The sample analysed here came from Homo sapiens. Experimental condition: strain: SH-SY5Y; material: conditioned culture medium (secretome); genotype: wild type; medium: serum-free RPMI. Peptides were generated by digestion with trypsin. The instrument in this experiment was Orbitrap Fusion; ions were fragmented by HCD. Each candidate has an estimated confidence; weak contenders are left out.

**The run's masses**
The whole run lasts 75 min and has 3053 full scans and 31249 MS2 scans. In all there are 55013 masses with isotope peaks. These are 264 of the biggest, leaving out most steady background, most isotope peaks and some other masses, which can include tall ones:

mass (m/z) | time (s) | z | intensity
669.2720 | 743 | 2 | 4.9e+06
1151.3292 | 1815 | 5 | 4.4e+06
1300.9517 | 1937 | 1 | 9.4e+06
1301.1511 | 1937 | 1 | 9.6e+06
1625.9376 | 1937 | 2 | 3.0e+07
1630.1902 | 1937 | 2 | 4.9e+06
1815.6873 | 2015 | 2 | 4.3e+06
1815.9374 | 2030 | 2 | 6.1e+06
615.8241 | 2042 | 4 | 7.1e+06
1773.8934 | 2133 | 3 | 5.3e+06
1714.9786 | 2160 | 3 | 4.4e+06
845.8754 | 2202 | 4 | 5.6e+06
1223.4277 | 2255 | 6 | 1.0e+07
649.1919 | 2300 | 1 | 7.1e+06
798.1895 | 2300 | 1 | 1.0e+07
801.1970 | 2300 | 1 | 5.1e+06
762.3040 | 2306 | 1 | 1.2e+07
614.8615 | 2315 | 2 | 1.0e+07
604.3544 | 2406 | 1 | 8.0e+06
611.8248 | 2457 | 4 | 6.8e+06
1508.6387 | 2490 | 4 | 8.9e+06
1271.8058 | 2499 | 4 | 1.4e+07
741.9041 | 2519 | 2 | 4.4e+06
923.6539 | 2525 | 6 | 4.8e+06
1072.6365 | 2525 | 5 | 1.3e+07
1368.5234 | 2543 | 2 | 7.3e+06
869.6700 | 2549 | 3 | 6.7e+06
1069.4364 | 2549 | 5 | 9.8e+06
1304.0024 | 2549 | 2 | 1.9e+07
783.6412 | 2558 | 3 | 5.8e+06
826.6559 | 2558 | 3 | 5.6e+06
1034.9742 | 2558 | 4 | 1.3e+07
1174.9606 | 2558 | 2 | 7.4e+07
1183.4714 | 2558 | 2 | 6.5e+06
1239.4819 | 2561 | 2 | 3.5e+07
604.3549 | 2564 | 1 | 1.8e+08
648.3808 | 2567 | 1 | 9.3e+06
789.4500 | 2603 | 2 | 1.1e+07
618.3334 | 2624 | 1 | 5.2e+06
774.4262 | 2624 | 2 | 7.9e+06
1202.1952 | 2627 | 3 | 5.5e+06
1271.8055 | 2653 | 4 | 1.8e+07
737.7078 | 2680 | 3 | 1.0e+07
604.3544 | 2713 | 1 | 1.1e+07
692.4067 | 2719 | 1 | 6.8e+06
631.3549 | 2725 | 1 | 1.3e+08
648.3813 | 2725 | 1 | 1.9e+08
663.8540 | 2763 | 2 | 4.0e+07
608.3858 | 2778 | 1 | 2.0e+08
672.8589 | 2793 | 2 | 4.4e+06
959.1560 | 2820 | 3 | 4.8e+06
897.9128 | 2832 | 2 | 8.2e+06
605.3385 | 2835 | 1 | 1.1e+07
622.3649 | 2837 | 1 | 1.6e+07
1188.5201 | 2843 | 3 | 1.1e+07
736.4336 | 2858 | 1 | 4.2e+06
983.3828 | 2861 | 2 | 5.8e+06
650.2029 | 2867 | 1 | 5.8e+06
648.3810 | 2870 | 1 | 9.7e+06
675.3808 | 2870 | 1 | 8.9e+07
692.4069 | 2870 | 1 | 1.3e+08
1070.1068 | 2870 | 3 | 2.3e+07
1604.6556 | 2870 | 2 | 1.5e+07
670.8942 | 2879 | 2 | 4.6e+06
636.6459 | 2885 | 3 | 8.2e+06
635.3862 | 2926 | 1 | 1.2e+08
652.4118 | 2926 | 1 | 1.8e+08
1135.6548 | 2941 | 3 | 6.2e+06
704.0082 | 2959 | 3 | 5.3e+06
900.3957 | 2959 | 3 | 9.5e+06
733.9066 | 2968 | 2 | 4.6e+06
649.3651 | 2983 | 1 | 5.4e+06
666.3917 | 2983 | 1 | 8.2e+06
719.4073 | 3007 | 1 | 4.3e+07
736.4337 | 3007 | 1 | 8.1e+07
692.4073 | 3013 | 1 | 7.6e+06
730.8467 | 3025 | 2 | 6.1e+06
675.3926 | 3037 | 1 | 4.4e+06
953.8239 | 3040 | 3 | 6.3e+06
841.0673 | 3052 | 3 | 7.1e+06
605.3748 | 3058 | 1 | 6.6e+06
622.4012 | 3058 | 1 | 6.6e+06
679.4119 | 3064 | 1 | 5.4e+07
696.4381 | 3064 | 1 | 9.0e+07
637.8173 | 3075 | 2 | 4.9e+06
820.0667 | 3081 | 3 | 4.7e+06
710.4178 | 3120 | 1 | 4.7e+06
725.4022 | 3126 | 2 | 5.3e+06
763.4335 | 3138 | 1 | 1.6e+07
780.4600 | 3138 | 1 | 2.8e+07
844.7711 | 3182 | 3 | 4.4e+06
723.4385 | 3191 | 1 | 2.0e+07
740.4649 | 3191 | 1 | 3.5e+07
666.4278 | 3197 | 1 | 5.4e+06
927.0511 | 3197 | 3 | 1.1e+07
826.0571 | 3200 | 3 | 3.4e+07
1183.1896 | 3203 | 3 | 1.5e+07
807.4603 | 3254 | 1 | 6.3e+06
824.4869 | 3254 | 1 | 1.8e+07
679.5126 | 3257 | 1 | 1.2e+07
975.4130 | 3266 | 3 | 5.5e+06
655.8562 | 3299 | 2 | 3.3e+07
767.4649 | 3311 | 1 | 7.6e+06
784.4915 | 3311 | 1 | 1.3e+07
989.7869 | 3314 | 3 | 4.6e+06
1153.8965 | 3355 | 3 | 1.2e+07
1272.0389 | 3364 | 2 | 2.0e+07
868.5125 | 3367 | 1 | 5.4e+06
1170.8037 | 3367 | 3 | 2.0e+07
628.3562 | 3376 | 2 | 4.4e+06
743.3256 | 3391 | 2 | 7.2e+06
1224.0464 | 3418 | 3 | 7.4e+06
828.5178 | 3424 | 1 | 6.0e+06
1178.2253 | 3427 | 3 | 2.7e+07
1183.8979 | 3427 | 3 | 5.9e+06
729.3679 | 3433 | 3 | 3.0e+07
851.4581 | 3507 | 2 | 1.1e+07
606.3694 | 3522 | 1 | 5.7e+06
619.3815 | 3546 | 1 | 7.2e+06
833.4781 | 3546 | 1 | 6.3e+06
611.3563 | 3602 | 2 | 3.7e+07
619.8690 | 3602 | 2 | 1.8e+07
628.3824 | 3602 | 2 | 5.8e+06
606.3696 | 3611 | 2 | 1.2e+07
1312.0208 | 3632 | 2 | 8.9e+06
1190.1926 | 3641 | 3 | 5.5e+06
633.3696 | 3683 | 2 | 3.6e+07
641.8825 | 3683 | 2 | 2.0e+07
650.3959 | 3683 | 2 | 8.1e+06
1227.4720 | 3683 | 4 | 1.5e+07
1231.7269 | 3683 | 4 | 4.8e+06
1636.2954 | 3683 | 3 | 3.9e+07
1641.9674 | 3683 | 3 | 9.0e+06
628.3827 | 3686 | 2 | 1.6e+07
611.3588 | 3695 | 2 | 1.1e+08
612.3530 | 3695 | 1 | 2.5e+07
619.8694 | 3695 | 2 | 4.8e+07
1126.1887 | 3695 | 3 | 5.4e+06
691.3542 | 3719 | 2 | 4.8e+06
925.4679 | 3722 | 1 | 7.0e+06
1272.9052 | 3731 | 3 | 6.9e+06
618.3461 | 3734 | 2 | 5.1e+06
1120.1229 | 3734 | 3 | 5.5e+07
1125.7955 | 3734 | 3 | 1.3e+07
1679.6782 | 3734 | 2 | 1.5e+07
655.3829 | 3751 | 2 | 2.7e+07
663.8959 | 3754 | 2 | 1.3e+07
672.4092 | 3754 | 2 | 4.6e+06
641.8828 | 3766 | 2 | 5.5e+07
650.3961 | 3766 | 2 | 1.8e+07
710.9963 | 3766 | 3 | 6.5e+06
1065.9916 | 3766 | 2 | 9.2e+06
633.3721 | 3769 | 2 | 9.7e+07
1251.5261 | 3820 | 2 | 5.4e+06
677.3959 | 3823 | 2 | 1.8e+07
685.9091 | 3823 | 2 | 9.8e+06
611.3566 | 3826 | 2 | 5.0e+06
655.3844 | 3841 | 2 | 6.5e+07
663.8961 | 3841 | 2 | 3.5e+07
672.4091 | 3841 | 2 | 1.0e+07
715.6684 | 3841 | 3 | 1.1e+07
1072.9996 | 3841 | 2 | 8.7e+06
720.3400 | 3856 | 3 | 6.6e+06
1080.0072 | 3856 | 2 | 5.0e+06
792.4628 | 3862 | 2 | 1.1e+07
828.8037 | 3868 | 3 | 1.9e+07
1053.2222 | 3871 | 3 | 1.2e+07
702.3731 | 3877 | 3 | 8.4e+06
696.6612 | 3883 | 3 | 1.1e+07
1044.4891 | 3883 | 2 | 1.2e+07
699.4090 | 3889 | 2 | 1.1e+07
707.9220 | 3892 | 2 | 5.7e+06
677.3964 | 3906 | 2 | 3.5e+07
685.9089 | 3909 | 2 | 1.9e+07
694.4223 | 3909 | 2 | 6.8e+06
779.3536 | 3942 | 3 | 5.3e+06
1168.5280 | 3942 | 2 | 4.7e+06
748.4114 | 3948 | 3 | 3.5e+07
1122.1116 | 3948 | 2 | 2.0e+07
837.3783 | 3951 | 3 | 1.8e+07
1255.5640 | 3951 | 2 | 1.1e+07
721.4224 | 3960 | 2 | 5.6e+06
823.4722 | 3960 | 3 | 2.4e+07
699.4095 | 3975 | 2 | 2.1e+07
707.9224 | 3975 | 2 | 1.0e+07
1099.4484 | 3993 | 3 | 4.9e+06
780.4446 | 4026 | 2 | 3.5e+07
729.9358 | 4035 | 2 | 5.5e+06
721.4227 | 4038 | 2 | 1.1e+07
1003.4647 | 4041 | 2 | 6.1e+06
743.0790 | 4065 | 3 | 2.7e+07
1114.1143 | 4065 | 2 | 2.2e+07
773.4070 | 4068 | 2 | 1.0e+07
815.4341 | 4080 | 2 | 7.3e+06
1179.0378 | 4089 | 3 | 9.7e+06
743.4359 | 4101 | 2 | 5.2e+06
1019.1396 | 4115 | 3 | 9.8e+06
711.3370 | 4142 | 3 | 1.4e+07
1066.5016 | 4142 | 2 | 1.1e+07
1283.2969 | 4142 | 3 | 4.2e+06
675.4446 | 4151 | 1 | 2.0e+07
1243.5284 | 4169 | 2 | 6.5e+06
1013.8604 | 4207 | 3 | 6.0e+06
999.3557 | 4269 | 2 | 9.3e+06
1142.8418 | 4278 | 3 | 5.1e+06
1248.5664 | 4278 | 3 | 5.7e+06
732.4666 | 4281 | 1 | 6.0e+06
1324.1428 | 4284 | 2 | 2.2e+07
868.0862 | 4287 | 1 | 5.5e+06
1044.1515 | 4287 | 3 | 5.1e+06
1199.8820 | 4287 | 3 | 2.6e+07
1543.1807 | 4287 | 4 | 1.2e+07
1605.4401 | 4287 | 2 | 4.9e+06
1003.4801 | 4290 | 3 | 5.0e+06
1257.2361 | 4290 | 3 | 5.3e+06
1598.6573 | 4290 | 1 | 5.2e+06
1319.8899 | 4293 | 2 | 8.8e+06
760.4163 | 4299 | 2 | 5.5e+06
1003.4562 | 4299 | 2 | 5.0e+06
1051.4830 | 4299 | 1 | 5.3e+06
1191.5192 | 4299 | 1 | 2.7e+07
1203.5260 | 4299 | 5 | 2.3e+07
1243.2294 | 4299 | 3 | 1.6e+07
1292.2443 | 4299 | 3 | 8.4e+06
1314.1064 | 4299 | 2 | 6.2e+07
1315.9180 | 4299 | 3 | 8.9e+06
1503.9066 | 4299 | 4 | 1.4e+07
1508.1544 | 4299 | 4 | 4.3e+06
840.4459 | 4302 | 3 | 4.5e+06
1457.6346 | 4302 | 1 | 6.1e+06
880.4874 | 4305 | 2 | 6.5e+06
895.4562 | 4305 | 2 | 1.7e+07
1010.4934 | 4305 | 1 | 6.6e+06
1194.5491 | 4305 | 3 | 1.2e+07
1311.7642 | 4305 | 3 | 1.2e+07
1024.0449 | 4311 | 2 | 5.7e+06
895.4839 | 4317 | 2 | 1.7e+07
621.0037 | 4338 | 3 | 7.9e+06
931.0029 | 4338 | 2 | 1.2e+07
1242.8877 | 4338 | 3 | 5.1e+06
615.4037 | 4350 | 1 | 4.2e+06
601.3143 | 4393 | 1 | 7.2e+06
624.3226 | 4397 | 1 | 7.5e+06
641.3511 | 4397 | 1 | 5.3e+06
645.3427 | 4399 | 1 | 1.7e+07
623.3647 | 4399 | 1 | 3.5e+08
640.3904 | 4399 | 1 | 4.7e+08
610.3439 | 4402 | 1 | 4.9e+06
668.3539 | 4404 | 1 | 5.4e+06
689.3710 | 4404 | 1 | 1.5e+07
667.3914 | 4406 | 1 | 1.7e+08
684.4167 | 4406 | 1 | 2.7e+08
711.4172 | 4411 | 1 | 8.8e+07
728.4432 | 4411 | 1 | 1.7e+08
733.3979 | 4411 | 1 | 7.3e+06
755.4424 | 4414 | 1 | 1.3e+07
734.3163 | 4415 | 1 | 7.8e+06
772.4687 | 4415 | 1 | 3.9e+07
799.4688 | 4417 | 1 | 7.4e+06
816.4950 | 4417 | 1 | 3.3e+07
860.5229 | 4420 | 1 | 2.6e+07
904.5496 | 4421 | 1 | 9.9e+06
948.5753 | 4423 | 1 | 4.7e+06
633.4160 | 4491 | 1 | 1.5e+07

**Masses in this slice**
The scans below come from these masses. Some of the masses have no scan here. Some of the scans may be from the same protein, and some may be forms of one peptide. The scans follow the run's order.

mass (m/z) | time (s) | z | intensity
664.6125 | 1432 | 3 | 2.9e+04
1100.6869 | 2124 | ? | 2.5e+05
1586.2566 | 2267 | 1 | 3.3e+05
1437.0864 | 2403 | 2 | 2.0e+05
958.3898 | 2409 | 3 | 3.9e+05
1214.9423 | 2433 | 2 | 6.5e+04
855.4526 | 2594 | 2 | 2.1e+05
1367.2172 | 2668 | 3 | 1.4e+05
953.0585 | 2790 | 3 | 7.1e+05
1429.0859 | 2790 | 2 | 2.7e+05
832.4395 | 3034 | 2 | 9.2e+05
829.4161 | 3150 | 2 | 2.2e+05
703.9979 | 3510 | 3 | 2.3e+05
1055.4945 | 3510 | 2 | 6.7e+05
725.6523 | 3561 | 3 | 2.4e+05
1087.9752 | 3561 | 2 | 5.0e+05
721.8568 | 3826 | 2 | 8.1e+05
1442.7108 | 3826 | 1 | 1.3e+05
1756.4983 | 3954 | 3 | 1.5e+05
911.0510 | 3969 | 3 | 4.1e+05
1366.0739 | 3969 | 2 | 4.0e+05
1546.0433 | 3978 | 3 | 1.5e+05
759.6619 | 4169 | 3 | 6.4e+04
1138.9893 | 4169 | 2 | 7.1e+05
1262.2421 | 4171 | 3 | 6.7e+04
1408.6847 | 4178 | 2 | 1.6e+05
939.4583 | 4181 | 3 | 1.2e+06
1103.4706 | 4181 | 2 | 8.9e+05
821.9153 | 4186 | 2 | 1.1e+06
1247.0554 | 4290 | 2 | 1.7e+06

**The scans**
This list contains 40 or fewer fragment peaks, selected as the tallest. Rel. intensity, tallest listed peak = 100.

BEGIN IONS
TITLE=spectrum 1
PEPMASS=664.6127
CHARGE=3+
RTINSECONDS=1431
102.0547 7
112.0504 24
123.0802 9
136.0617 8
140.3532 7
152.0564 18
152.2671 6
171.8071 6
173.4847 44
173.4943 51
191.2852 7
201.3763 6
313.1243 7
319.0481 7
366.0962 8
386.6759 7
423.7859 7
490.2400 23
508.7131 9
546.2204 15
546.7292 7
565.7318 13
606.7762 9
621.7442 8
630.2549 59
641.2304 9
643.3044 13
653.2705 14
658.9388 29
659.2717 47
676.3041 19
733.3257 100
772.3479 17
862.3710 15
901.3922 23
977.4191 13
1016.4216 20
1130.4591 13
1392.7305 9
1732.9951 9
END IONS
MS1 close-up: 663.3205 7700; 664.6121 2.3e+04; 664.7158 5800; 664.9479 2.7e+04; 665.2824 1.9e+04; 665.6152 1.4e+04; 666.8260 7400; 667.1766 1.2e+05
Best hit: RLDEEEEDNEGGEWER [99%]
Ions assigned: 733.3257 (y6); 630.2549 (b10++); 659.2717 (y5-NH3); 658.9388 (p-NH3+++); 490.2400 (y3); 901.3922 (b7); 1016.4216 (b8); 676.3041 (y5); 772.3479 (b6); 862.3710 (y7); 546.2204 (y9++); 643.3044 (b5); 565.7318 (b9++); 1130.4591 (b9); 508.7131 (b8++); 621.7442 (b10-NH3++); 386.6759 (b6++); 102.0547 (immonium E)

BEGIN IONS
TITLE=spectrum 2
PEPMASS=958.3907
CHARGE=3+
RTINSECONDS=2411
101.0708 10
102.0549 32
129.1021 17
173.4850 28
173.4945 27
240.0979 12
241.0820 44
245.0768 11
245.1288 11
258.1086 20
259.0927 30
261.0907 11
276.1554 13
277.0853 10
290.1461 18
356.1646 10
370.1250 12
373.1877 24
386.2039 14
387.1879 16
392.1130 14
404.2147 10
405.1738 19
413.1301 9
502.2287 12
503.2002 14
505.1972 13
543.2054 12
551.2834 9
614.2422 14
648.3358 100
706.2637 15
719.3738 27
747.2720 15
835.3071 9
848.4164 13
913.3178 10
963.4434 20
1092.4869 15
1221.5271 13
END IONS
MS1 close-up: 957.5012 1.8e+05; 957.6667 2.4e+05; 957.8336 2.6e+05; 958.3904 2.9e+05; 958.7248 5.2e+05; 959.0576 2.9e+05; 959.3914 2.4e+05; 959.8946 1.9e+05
Best hit: EMLM[Oxidation]EDVGSEEEQEEEDEAPFQEK [85%]; else something else [15%]
Ions assigned: 648.3358 (y5); 241.0820 (internal-EE-H2O); 102.0549 (a1); 259.0927 (internal-EE); 719.3738 (y6); 373.1877 (internal-PFQ); 963.4434 (y8); 258.1086 (internal-EQ); 129.1021 (y1-H2O); 387.1879 (y3-NH3); 1092.4869 (y9); 747.2720 (b6-H2O); 386.2039 (y3-H2O); 392.1130 (internal-M[Oxidation]ED); 503.2002 (b4-H2O); 276.1554 (y2); 1221.5271 (y10); 848.4164 (y7); 505.1972 (internal-LM[Oxidation]ED); 240.0979 (internal-EQ-H2O); 502.2287 (internal-PFQE); 261.0907 (b2); 245.0768 (internal-ED); 245.1288 (internal-PF); 404.2147 (y3); 277.0853 (internal-M[Oxidation]E); 101.0708 (immonium Q); 356.1646 (b3-H2O); 551.2834 (y4)

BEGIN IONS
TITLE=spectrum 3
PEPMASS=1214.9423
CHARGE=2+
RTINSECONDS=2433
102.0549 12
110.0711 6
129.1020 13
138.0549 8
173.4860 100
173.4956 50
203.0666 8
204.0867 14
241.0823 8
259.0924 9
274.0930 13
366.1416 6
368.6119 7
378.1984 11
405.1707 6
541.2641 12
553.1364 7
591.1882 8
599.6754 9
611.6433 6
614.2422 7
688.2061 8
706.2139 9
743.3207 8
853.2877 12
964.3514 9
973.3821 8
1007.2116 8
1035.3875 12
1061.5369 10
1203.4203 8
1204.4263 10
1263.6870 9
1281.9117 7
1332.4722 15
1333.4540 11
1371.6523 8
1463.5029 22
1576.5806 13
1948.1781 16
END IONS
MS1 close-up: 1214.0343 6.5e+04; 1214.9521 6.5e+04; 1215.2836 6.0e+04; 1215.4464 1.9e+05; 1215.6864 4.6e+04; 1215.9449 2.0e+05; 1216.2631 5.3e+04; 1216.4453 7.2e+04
Best hit: DSGSDEDFLMEDDDDSDYGSSK [99%]
Ions assigned: 1463.5029 (y13); 1332.4722 (y12); 1576.5806 (y14); 129.1020 (y1-H2O); 853.2877 (b8); 541.2641 (y5); 102.0549 (immonium E); 378.1984 (y4); 1204.4263 (y11 iso1); 706.2139 (b7); 973.3821 (y9); 203.0666 (b2); 743.3207 (y7); 1203.4203 (y11); 688.2061 (b7-H2O); 591.1882 (b6)

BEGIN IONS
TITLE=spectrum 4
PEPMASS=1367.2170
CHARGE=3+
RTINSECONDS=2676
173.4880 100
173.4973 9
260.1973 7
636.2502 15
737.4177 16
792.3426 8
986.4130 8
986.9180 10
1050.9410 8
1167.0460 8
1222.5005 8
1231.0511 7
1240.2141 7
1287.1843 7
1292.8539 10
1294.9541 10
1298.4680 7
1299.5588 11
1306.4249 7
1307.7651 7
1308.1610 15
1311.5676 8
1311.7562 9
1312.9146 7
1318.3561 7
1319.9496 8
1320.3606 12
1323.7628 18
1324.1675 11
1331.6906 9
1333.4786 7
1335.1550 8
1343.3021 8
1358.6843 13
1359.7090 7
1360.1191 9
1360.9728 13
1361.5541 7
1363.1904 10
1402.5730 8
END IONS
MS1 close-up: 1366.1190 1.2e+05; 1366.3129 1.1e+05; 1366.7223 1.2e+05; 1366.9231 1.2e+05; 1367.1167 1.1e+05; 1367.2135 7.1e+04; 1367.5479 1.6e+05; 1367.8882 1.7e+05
Best hit: [Gln->pyro-Glu]-QNPEQSADEDAEKNEEDSEGSSDEDEDEDGVSAATFLK [60%]; else something else [40%]
Ions assigned: 737.4177 (y7); 986.9180 (y19++ iso1); 1050.9410 (y20++); 986.4130 (y19++); 1361.5541 (p-NH3+++); 260.1973 (y2)

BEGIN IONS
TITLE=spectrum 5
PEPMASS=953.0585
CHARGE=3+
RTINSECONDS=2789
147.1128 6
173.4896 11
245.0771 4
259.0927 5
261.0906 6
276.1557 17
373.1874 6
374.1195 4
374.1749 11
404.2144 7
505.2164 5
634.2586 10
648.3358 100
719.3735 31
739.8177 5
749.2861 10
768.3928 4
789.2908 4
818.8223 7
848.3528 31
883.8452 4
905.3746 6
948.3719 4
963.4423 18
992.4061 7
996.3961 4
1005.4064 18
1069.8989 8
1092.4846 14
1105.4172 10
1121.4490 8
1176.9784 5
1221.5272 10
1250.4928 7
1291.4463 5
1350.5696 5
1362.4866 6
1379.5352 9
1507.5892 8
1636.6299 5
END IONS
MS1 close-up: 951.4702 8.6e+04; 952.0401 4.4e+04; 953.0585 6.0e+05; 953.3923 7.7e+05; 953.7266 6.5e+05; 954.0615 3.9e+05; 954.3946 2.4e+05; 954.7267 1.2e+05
Compared with scan 2, the neutral mass is about 16.00 Da lighter. The peaks in common include scan 2's b2, y2, y3, y5, y6, y8, y9 and y10.
Best hit: EMLMEDVGSEEEQEEEDEAPFQEK [99%]
Ions assigned: 648.3358 (y5); 848.3528 (b7); 719.3735 (y6); 1005.4064 (y17++); 963.4423 (y8); 276.1557 (y2); 1092.4846 (y9); 374.1749 (b3); 634.2586 (b5); 1221.5272 (y10); 749.2861 (b6); 1379.5352 (b12); 1121.4490 (b10); 1507.5892 (b13); 1250.4928 (b11); 404.2144 (y3); 992.4061 (b9); 261.0906 (b2); 905.3746 (b8); 147.1128 (y1); 373.1874 (internal-PFQ); 1350.5696 (y11); 739.8177 (y12++); 505.2164 (b4); 1176.9784 (y20++); 259.0927 (internal-EE); 1636.6299 (b14); 996.3961 (y17-H2O++); 374.1195 (internal-EED); 245.0771 (internal-ED)

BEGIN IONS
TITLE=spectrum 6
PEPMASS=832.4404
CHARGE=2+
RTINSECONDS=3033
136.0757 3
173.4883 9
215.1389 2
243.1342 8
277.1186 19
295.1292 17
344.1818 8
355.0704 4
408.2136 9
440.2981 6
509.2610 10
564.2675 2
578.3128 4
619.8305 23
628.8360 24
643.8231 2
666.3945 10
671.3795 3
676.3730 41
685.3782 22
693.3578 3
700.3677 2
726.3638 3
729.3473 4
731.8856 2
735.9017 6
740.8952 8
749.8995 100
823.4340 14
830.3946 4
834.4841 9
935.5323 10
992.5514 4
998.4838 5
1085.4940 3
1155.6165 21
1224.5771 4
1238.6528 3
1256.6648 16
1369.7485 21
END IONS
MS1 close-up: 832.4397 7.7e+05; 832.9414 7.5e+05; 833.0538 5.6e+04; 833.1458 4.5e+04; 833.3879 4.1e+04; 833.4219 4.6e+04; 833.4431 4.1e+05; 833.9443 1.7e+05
Best hit: LVARPEPATGYTLEF [99%]
Ions assigned: 749.8995 (b14++); 676.3730 (b13-H2O++); 628.8360 (b12++); 619.8305 (b12-H2O++); 685.3782 (b13++); 1369.7485 (b13); 1155.6165 (b11); 277.1186 (y2-H2O); 295.1292 (y2); 1256.6648 (b12); 823.4340 (p-H2O++); 509.2610 (y4); 666.3945 (b6); 935.5323 (b9); 408.2136 (y3); 834.4841 (b8); 344.1818 (internal-TLE); 243.1342 (internal-LE); 740.8952 (b14-H2O++); 440.2981 (b4); 998.4838 (y9); 578.3128 (b11++); 992.5514 (b10); 729.3473 (y6); 1224.5771 (y11); 830.3946 (y7); 1238.6528 (b12-H2O); 136.0757 (immonium Y); 726.3638 (y13++); 215.1389 (internal-TL)

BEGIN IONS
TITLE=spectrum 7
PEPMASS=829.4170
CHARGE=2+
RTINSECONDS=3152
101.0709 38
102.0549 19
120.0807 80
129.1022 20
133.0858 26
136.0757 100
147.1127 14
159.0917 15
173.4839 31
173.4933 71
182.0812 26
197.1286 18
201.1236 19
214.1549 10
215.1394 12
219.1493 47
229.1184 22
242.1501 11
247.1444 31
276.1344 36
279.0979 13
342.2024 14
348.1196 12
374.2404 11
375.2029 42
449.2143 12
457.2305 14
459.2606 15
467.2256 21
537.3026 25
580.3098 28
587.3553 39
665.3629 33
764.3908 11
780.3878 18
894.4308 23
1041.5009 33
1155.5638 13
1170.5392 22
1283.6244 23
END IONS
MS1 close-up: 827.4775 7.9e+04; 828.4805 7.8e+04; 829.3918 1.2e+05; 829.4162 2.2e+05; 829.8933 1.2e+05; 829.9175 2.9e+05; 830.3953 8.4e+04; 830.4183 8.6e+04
Best hit: VFQLEFNDGAYNIK [99%]
Ions assigned: 136.0757 (immonium Y); 120.0807 (immonium F); 219.1493 (a2); 375.2029 (b3); 101.0709 (immonium Q); 276.1344 (internal-FQ); 1041.5009 (y9); 665.3629 (y6); 247.1444 (b2); 537.3026 (y4); 894.4308 (y8); 1283.6244 (y11); 1170.5392 (y10); 129.1022 (y1-H2O); 102.0549 (immonium E); 780.3878 (y7); 147.1127 (y1); 374.2404 (y3); 764.3908 (b6); 242.1501 (internal-QL); 214.1549 (internal-QL-CO)

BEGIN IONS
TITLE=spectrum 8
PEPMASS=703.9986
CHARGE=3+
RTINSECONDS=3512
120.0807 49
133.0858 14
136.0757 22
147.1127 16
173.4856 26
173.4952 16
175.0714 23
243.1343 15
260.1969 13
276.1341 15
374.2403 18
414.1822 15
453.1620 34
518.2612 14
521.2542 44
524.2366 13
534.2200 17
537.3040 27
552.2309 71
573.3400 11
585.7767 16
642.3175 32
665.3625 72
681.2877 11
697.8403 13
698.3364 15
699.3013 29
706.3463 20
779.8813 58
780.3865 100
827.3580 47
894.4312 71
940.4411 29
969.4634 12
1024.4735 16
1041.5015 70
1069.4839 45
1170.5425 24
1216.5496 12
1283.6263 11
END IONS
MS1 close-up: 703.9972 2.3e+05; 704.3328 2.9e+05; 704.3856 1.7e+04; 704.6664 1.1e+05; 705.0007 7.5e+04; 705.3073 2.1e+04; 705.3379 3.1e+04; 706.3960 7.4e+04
Against scan 7, the neutral mass is about 452.15 Da heavier. Recurring here: scan 7's y3, y4, y6, y7, y8, y9, y10 and y11. Shifted by that mass: that scan's b2 to 699.3013 (b6 here), b3 to 827.3580 (b7 here), b6 to 1216.5496 (b10 here).
Best hit: SSYDVFQLEFNDGAYNIK [99%]
Ions assigned: 780.3865 (y7); 665.3625 (y6); 894.4312 (y8); 552.2309 (b5); 1041.5015 (y9); 779.8813 (y13++); 120.0807 (immonium F); 827.3580 (b7); 1069.4839 (b9); 521.2542 (y9++); 453.1620 (b4); 642.3175 (y11++); 699.3013 (b6); 940.4411 (b8); 537.3040 (y4); 1170.5425 (y10); 175.0714 (b2); 136.0757 (immonium Y); 706.3463 (y12++); 374.2403 (y3); 534.2200 (b5-H2O); 1024.4735 (y9-NH3); 147.1127 (y1); 585.7767 (y10++); 243.1343 (internal-LE); 698.3364 (y12-NH3++ iso1); 276.1341 (internal-FQ); 518.2612 (internal-FQLE); 524.2366 (a5); 260.1969 (y2); 697.8403 (y12-NH3++); 1216.5496 (b10); 1283.6263 (y11); 681.2877 (b6-H2O)

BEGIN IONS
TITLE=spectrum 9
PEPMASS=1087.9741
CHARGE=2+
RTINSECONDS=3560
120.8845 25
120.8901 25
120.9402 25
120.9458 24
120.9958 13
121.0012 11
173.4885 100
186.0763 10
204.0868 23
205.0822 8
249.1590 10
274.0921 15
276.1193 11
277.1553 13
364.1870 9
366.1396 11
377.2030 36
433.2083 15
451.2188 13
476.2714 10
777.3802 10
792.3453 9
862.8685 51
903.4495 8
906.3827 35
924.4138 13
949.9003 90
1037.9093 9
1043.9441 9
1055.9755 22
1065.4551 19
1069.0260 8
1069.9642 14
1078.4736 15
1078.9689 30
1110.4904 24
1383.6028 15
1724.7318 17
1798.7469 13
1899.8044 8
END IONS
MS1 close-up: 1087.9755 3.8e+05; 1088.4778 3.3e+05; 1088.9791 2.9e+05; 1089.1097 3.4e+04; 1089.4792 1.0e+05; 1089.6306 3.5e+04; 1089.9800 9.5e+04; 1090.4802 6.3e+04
Best hit: YISSPDEC[Carbamidomethyl]LWM[Oxidation]DWVTEK [99%]
Ions assigned: 949.9003 (y15++); 862.8685 (y13++); 377.2030 (y3); 906.3827 (y14++); 1078.9689 (p-H2O++); 1110.4904 (y8); 1055.9755 (p-CH4SO++); 1065.4551 (b9); 1724.7318 (y13); 433.2083 (b4-H2O); 1383.6028 (y10); 451.2188 (b4); 277.1553 (b2); 1798.7469 (b14); 924.4138 (y7); 249.1590 (a2); 777.3802 (y6); 476.2714 (y4); 364.1870 (b3); 792.3453 (b7); 1899.8044 (b15)

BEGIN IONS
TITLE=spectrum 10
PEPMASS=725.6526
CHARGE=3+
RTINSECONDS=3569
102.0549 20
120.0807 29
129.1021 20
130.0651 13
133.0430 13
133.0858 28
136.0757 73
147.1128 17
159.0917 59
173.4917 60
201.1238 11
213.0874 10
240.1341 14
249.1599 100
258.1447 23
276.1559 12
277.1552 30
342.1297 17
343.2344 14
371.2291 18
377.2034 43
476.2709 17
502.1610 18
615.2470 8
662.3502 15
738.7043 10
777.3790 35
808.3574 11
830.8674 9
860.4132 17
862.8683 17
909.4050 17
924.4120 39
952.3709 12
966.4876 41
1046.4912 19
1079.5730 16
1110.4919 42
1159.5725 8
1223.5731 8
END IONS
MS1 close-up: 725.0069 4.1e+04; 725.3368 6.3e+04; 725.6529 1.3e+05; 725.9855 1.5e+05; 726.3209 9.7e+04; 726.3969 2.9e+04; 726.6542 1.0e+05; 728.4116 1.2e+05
The same neutral mass as scan 9, in a different charge state and at about the same time. The peaks in common include that scan's b2, y3, y4, y6, y7, y8 and y13++.
Best hit: YISSPDEC[Carbamidomethyl]LWM[Oxidation]DWVTEK [99%]
Ions assigned: 249.1599 (a2); 136.0757 (immonium Y); 159.0917 (immonium W); 377.2034 (y3); 1110.4919 (y8); 924.4120 (y7); 777.3790 (y6); 277.1552 (b2); 258.1447 (y2-H2O); 102.0549 (immonium E); 129.1021 (y1-H2O); 1046.4912 (y8-CH4SO); 502.1610 (internal-PDEC[Carbamidomethyl]); 860.4132 (y7-CH4SO); 862.8683 (y13++); 476.2709 (y4); 147.1128 (y1); 342.1297 (internal-PDE); 662.3502 (y5); 133.0430 (immonium C(cam)); 952.3709 (b8); 276.1559 (y2); 201.1238 (internal-IS); 213.0874 (internal-PD); 830.8674 (y13-CH4SO++); 615.2470 (internal-PDEC[Carbamidomethyl]L); 1159.5725 (y9-CH4SO); 1223.5731 (y9)

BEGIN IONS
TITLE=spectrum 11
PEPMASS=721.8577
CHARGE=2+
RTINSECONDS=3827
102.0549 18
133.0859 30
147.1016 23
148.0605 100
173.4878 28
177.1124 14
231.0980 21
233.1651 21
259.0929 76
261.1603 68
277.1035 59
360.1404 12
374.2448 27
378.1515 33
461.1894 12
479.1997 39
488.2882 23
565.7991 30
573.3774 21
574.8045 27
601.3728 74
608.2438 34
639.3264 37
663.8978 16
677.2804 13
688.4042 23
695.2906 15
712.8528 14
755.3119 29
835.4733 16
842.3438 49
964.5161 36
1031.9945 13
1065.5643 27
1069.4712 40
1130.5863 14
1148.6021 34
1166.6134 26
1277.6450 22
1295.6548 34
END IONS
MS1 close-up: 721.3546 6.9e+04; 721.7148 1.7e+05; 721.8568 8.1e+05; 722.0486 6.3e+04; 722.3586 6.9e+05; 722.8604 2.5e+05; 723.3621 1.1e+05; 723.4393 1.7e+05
Best hit: LFIGGLSFETTEE [99%]
Ions assigned: 148.0605 (y1); 259.0929 (y2-H2O); 601.3728 (b6); 261.1603 (b2); 277.1035 (y2); 842.3438 (y7); 1069.4712 (y10); 479.1997 (y4); 964.5161 (b9); 608.2438 (y5); 1148.6021 (b11-H2O); 1295.6548 (b12); 378.1515 (y3); 755.3119 (y6); 374.2448 (b3); 1065.5643 (b10); 1166.6134 (b11); 488.2882 (b5); 688.4042 (b7); 1277.6450 (b12-H2O); 233.1651 (a2); 573.3774 (a6); 231.0980 (internal-ET); 102.0549 (immonium E); 835.4733 (b8); 712.8528 (p-H2O++); 461.1894 (y4-H2O); 360.1404 (y3-H2O)

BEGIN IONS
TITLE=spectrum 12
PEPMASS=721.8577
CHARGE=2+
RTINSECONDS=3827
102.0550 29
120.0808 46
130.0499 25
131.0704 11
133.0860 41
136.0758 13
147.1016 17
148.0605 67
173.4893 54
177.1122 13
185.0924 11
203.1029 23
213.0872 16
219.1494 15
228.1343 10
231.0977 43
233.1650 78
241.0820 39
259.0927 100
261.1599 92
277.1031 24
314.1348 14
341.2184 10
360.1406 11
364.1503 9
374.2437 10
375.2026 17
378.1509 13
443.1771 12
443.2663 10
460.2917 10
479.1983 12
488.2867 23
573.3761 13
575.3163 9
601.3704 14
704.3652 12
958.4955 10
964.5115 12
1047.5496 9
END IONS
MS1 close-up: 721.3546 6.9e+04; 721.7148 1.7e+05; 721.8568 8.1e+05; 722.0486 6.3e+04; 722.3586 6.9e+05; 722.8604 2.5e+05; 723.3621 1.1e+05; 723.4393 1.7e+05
Same precursor as scan 11 and at about the same time. Recurring here: that scan's b3, b5, b6, b9, y1, y2, y3 and y4.
Best hit: LFIGGLSFETTEE [99%]
Ions assigned: 259.0927 (y2-H2O); 261.1599 (b2); 233.1650 (a2); 148.0605 (y1); 120.0808 (immonium F); 231.0977 (internal-ET); 102.0550 (immonium E); 130.0499 (y1-H2O); 277.1031 (y2); 488.2867 (b5); 203.1029 (internal-TT); 375.2026 (internal-FIGG); 213.0872 (internal-ET-H2O); 601.3704 (b6); 378.1509 (y3); 573.3761 (a6); 479.1983 (y4); 964.5115 (b9); 185.0924 (internal-TT-H2O); 360.1406 (y3-H2O); 341.2184 (internal-IGGL); 374.2437 (b3); 460.2917 (a5); 228.1343 (internal-IGG); 364.1503 (internal-SFE); 1047.5496 (b10-H2O)

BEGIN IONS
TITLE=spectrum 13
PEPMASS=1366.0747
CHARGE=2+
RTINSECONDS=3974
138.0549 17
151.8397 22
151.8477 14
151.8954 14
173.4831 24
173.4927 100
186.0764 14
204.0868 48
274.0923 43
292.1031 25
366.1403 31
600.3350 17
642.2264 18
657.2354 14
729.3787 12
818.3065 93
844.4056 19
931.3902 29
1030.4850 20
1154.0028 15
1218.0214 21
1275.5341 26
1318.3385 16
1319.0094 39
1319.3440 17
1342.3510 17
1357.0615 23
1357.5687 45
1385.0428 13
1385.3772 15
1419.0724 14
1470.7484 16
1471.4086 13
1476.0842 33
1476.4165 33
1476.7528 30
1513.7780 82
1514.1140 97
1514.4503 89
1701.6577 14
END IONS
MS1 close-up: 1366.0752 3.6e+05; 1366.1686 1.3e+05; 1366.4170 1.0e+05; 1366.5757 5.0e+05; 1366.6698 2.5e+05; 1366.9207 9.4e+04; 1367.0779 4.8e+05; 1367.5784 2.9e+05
Best hit: SSAQLLEDWGM[Oxidation]EDIDHVFSEEDY [90%]
Ions assigned: 1357.5687 (p-NH3++); 1275.5341 (b22++); 1357.0615 (p-H2O++); 1218.0214 (b21++); 1030.4850 (b9); 844.4056 (b8); 642.2264 (y5); 600.3350 (b6); 1701.6577 (y14); 729.3787 (b7)

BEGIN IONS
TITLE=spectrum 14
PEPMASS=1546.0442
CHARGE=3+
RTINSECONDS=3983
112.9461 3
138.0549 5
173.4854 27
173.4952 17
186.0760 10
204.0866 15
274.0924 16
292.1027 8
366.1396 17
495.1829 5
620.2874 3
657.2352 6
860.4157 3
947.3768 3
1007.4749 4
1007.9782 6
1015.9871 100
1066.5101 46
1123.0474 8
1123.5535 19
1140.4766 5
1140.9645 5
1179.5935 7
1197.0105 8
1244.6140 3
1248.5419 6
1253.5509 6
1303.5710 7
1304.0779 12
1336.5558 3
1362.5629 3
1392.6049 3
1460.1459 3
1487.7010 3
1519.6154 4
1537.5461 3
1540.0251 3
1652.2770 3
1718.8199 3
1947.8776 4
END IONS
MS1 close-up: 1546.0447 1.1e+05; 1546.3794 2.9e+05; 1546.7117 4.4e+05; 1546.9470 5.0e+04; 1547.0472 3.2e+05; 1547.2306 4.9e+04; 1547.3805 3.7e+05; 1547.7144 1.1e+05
Best hit: VEAIDGDC[Carbamidomethyl]SPQYSQIC[Carbamidomethyl]YYEILTPNTPFLIDNDGNIENTEK [60%]; else something else [40%]
Ions assigned: 1015.9871 (y18++); 1066.5101 (y19++); 1123.5535 (y20++ iso1); 1123.0474 (y20++); 1179.5935 (y21++); 1007.9782 (y18-NH3++ iso1); 1248.5419 (y11); 1007.4749 (y18-NH3++); 947.3768 (b9); 1718.8199 (y15); 620.2874 (y5); 1540.0251 (p-H2O+++)

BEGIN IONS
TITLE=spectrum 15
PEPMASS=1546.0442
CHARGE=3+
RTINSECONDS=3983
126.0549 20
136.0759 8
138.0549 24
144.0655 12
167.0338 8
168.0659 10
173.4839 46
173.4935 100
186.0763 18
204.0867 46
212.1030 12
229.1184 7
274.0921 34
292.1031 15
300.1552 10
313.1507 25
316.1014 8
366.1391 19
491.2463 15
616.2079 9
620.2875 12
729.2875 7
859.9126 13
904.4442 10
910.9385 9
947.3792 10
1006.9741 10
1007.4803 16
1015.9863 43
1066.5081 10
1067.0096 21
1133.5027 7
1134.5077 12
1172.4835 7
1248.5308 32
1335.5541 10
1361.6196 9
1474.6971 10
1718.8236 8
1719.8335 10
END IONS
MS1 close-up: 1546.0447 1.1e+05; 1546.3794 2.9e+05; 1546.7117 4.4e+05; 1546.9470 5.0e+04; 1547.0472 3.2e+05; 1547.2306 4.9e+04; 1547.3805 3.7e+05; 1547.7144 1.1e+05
Best hit: VEAIDGDC[Carbamidomethyl]SPQYSQIC[Carbamidomethyl]YYEILTPNTPFLIDNDGNIENTEK [90%]
Ions assigned: 1015.9863 (y18++); 1248.5308 (y11); 313.1507 (internal-SPQ); 1067.0096 (y19++ iso1); 1007.4803 (y18-NH3++); 491.2463 (y4); 859.9126 (y15++); 620.2875 (y5); 947.3792 (b9); 1719.8335 (y15 iso1); 300.1552 (b3); 1335.5541 (b12); 1066.5081 (y19++); 1474.6971 (y13); 904.4442 (y8); 1006.9741 (y18-H2O++); 1361.6196 (y12); 616.2079 (internal-C[Carbamidomethyl]YYE); 136.0759 (immonium Y); 1718.8236 (y15); 1172.4835 (b11); 1133.5027 (y10); 229.1184 (b2)

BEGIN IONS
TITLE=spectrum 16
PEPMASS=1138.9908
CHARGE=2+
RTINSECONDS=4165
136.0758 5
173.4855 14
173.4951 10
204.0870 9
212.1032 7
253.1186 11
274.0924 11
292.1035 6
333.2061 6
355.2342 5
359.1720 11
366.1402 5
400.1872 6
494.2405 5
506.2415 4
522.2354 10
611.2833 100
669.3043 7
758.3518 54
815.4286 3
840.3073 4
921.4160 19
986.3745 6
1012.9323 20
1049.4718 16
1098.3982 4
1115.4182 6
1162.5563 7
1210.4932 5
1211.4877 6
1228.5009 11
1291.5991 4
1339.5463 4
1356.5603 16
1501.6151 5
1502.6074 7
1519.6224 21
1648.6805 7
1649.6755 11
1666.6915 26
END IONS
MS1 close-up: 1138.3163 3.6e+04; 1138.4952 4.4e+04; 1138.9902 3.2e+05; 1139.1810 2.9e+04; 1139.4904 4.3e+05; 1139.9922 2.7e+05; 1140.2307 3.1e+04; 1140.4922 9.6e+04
Best hit: TYSEDNFEELQYFPNFYA [90%]
Ions assigned: 611.2833 (y5); 758.3518 (y6); 1666.6915 (b13); 1519.6224 (b12); 921.4160 (y7); 1049.4718 (y8); 1356.5603 (b11); 1649.6755 (b13-NH3); 253.1186 (y2); 1228.5009 (b10); 359.1720 (internal-FPN); 522.2354 (internal-YFPN); 1502.6074 (b12-NH3); 212.1032 (internal-PN); 1162.5563 (y9); 1648.6805 (b13-H2O); 1211.4877 (b10-H2O iso1); 986.3745 (b8); 400.1872 (y3); 1115.4182 (b9); 1210.4932 (b10-H2O); 136.0758 (immonium Y); 1501.6151 (b12-H2O); 506.2415 (internal-FPNF); 1291.5991 (y10); 840.3073 (b7-NH3); 1098.3982 (b9-NH3)

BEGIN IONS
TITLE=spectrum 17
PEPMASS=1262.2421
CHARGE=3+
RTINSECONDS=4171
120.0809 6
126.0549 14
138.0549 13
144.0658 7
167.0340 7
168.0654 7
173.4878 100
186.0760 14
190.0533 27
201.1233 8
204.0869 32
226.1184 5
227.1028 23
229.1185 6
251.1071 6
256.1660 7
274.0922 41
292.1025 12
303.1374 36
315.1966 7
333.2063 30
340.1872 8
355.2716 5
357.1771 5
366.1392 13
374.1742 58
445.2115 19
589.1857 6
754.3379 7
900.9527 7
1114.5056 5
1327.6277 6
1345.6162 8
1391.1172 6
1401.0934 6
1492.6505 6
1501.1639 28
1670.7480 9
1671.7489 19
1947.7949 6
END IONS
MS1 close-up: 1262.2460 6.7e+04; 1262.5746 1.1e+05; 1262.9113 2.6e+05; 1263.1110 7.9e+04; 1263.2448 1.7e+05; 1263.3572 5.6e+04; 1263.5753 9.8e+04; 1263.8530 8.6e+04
Best hit: [Acetyl]-M[Oxidation]IAAPEIPTDFNLLQESETHFSSDTDFEDIEGK [60%]; else something else [40%]
Ions assigned: 374.1742 (b3); 303.1374 (b2); 1501.1639 (y26++); 190.0533 (b1); 445.2115 (b4); 1670.7480 (y29++); 340.1872 (internal-PEI); 256.1660 (internal-IAA); 1492.6505 (y26-NH3++); 120.0809 (immonium F)

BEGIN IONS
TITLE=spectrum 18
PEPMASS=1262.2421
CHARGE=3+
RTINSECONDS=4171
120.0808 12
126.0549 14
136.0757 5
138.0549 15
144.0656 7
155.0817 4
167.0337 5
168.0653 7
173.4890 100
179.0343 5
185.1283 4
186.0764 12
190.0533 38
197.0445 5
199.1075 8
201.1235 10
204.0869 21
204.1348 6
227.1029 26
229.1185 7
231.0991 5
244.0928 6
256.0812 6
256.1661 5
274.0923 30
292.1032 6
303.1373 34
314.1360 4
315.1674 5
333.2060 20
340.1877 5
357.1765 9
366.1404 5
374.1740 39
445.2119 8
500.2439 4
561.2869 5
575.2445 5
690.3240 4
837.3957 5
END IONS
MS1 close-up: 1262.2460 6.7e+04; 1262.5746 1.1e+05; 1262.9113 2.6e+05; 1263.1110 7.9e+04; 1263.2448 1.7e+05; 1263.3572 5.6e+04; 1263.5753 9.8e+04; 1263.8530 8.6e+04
Best hit: [Acetyl]-M[Oxidation]IAAPEIPTDFNLLQESETHFSSDTDFEDIEGK [90%]
Ions assigned: 374.1740 (b3); 190.0533 (b1); 303.1373 (b2); 120.0808 (immonium F); 445.2119 (b4); 204.1348 (y2); 340.1877 (internal-PEI); 256.1661 (internal-IAA); 837.3957 (y7); 315.1674 (y3-H2O); 561.2869 (y5); 575.2445 (internal-PTDFN); 314.1360 (internal-PTD); 690.3240 (y6)

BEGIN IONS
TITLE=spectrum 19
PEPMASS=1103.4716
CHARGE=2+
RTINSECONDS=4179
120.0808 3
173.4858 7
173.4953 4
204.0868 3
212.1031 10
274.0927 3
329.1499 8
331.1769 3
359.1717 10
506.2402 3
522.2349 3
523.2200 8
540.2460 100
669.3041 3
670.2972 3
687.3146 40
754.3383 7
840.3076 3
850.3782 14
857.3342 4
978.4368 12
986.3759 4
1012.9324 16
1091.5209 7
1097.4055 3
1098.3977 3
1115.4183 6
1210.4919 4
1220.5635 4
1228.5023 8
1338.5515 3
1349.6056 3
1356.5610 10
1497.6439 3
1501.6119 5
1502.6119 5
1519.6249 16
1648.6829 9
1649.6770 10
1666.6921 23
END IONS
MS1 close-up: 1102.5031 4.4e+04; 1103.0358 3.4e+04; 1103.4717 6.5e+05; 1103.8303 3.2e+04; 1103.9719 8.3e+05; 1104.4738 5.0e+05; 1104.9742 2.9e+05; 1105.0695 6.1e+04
Relative to scan 16, this peptide measures about 71.04 Da lighter. Recurring here: that scan's b8, b9, b10, b11, b12 and b13. Shifted by that mass: that scan's y3 to 329.1499 (y2 here), y5 to 540.2460 (y4 here), y6 to 687.3146 (y5 here), y7 to 850.3782 (y6 here), y8 to 978.4368 (y7 here).
Best hit: TYSEDNFEELQYFPNFY [99%]
Ions assigned: 540.2460 (y4); 687.3146 (y5); 1666.6921 (b13); 1519.6249 (b12); 850.3782 (y6); 978.4368 (y7); 359.1717 (internal-FPN); 1649.6770 (b13-NH3); 1356.5610 (b11); 212.1031 (internal-PN); 1648.6829 (b13-H2O); 1228.5023 (b10); 329.1499 (y2); 523.2200 (y4-NH3); 1091.5209 (y8); 1115.4183 (b9); 1502.6119 (b12-H2O iso1); 1501.6119 (b12-H2O); 986.3759 (b8); 1210.4919 (b10-H2O); 1220.5635 (y9); 857.3342 (b7); 506.2402 (internal-FPNF); 840.3076 (b7-NH3); 1349.6056 (y10); 120.0808 (immonium F); 1098.3977 (b9-NH3); 1097.4055 (b9-H2O); 522.2349 (y4-H2O); 1338.5515 (b11-H2O)

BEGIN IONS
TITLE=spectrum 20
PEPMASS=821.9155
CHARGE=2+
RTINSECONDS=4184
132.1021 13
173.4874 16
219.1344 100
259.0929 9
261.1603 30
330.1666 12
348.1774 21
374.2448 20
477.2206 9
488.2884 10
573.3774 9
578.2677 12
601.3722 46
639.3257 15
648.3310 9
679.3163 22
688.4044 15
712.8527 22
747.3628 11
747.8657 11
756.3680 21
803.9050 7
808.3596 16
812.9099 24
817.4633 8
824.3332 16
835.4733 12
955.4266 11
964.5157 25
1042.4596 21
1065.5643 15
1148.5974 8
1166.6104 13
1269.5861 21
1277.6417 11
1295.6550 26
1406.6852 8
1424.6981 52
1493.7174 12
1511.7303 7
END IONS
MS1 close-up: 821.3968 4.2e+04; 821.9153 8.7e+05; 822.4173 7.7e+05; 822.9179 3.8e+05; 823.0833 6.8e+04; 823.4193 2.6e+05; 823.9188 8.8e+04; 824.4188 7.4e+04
Compared with scan 11, the neutral mass is about 200.12 Da heavier. The peaks in common include scan 11's b5, b6, b7, b8, b9, b10, b11 and b12. Shifted by that mass: that scan's y1 to 348.1774 (y3 here), y2 to 477.2206 (y4 here), y3 to 578.2677 (y5 here), y4 to 679.3163 (y6 here), y5 to 808.3596 (y7 here).
Best hit: LFIGGLSFETTEESL [99%]
Ions assigned: 219.1344 (y2); 1424.6981 (b13); 601.3722 (b6); 261.1603 (b2); 1295.6550 (b12); 964.5157 (b9); 812.9099 (p-H2O++); 679.3163 (y6); 1042.4596 (y9); 1269.5861 (y12); 348.1774 (y3); 374.2448 (b3); 808.3596 (y7); 688.4044 (b7); 1065.5643 (b10); 132.1021 (y1); 1166.6104 (b11); 330.1666 (y3-H2O); 835.4733 (b8); 1493.7174 (b14-H2O); 578.2677 (y5); 955.4266 (y8); 1277.6417 (b12-H2O); 488.2884 (b5); 573.3774 (a6); 477.2206 (y4); 259.0929 (internal-EE); 1406.6852 (b13-H2O); 1148.5974 (b11-H2O); 817.4633 (b8-H2O); 1511.7303 (b14)

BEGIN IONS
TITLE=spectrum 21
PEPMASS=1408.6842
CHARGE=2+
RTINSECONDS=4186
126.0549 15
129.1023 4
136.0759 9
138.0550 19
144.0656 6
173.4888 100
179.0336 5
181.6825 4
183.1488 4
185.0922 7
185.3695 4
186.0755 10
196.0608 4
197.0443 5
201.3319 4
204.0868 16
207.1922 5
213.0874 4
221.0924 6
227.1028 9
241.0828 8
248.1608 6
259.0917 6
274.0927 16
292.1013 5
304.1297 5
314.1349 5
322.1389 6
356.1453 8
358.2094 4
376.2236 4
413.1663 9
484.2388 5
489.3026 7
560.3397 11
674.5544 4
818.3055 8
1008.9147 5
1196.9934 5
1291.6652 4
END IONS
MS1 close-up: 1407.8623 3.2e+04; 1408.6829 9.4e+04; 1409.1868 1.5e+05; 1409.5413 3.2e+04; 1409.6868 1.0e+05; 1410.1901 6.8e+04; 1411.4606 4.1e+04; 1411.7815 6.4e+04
Best hit: YGTISPEEGVSYLENLDEM[Oxidation]IALQTK [90%]
Ions assigned: 560.3397 (y5); 136.0759 (immonium Y); 489.3026 (y4); 322.1389 (b3); 248.1608 (y2); 221.0924 (b2); 304.1297 (b3-H2O); 129.1023 (y1-H2O); 1291.6652 (y11); 358.2094 (y3-H2O); 376.2236 (y3)

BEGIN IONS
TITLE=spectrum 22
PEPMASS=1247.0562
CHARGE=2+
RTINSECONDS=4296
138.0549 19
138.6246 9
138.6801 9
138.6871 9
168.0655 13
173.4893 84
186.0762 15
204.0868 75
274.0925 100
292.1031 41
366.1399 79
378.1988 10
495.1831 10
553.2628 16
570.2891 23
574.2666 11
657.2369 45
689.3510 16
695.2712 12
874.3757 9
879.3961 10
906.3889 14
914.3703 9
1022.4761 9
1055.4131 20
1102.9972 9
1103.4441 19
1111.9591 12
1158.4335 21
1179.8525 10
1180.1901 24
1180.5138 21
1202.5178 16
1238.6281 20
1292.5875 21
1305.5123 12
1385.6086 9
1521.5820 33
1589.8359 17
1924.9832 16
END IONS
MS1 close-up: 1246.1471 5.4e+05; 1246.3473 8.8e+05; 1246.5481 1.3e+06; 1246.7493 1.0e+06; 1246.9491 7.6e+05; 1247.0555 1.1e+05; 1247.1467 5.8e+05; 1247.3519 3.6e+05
Best hit: SLQENEEEEIGNLELAWDM[Oxidation]LD [50%]; else something else [50%]
Ions assigned: 1292.5875 (y11); 695.2712 (y5); 879.3961 (y7)

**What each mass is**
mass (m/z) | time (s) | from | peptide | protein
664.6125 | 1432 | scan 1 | RLDEEEEDNEGGEWER | EIF3C
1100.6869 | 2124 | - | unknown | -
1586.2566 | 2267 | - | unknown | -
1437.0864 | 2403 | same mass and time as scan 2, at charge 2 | EMLM[Oxidation]EDVGSEEEQEEEDEAPFQEK | NUCKS1
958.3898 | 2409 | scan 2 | EMLM[Oxidation]EDVGSEEEQEEEDEAPFQEK | NUCKS1
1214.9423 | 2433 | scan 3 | DSGSDEDFLMEDDDDSDYGSSK | NUCKS1
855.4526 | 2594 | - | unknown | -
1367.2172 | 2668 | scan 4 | [Gln->pyro-Glu]-QNPEQSADEDAEKNEEDSEGSSDEDEDEDGVSAATFLK (uncertain) | EIF3C (or a close relative), if the peptide is right
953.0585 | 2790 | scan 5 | EMLMEDVGSEEEQEEEDEAPFQEK | NUCKS1
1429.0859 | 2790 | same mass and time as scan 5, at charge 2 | EMLMEDVGSEEEQEEEDEAPFQEK | NUCKS1
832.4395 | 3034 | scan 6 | LVARPEPATGYTLEF | FSCN1
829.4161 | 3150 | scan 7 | VFQLEFNDGAYNIK | FSCN1
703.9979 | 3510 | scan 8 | SSYDVFQLEFNDGAYNIK | FSCN1
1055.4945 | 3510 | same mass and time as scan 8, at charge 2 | SSYDVFQLEFNDGAYNIK | FSCN1
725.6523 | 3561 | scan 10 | YISSPDEC[Carbamidomethyl]LWM[Oxidation]DWVTEK | TIMP2
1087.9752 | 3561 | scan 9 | YISSPDEC[Carbamidomethyl]LWM[Oxidation]DWVTEK | TIMP2
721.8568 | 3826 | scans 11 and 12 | LFIGGLSFETTEE | HNRNPA2B1
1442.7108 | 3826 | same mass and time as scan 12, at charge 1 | LFIGGLSFETTEE | HNRNPA2B1
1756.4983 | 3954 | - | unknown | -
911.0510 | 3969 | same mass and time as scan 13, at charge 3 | SSAQLLEDWGM[Oxidation]EDIDHVFSEEDY | CHD4
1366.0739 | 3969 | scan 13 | SSAQLLEDWGM[Oxidation]EDIDHVFSEEDY | CHD4
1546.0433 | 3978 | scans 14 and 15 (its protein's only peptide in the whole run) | VEAIDGDC[Carbamidomethyl]SPQYSQIC[Carbamidomethyl]YYEILTPNTPFLIDNDGNIENTEK | CLSTN3 (rests on one peptide)
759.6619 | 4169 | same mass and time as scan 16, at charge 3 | TYSEDNFEELQYFPNFYA | SCG3
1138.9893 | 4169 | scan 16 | TYSEDNFEELQYFPNFYA | SCG3
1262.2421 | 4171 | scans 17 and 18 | [Acetyl]-M[Oxidation]IAAPEIPTDFNLLQESETHFSSDTDFEDIEGK | STAG2
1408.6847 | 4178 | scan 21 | YGTISPEEGVSYLENLDEM[Oxidation]IALQTK | SCG3
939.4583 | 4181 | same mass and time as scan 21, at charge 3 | YGTISPEEGVSYLENLDEM[Oxidation]IALQTK | SCG3
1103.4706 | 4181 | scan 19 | TYSEDNFEELQYFPNFY | SCG3
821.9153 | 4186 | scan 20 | LFIGGLSFETTEESL | HNRNPA2B1
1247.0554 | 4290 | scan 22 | SLQENEEEEIGNLELAWDM[Oxidation]LD (uncertain) | NASP, if the peptide is right

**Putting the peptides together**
- Scans 2, 3 and 5: 2 peptides of Nuclear ubiquitous casein and cyclin-dependent kinase substrate 1 (NUCKS1, Q9H1E3). These scans cover residues 105-150 of its 243 residues.
- Scans 6, 7 and 8: 3 peptides of Fascin (FSCN1, Q16658). These scans cover residues 202-216 and 409-426 of its 493 residues.
- Scans 11, 12 and 20: 2 peptides of Heterogeneous nuclear ribonucleoproteins A2/B1 (HNRNPA2B1, P22626). These scans cover residues 23-37 of its 353 residues.
- Scans 16, 19 and 21: 3 peptides of Secretogranin-3 (SCG3, Q8WXD2). These scans cover residues 265-282 and 316-340 of its 468 residues.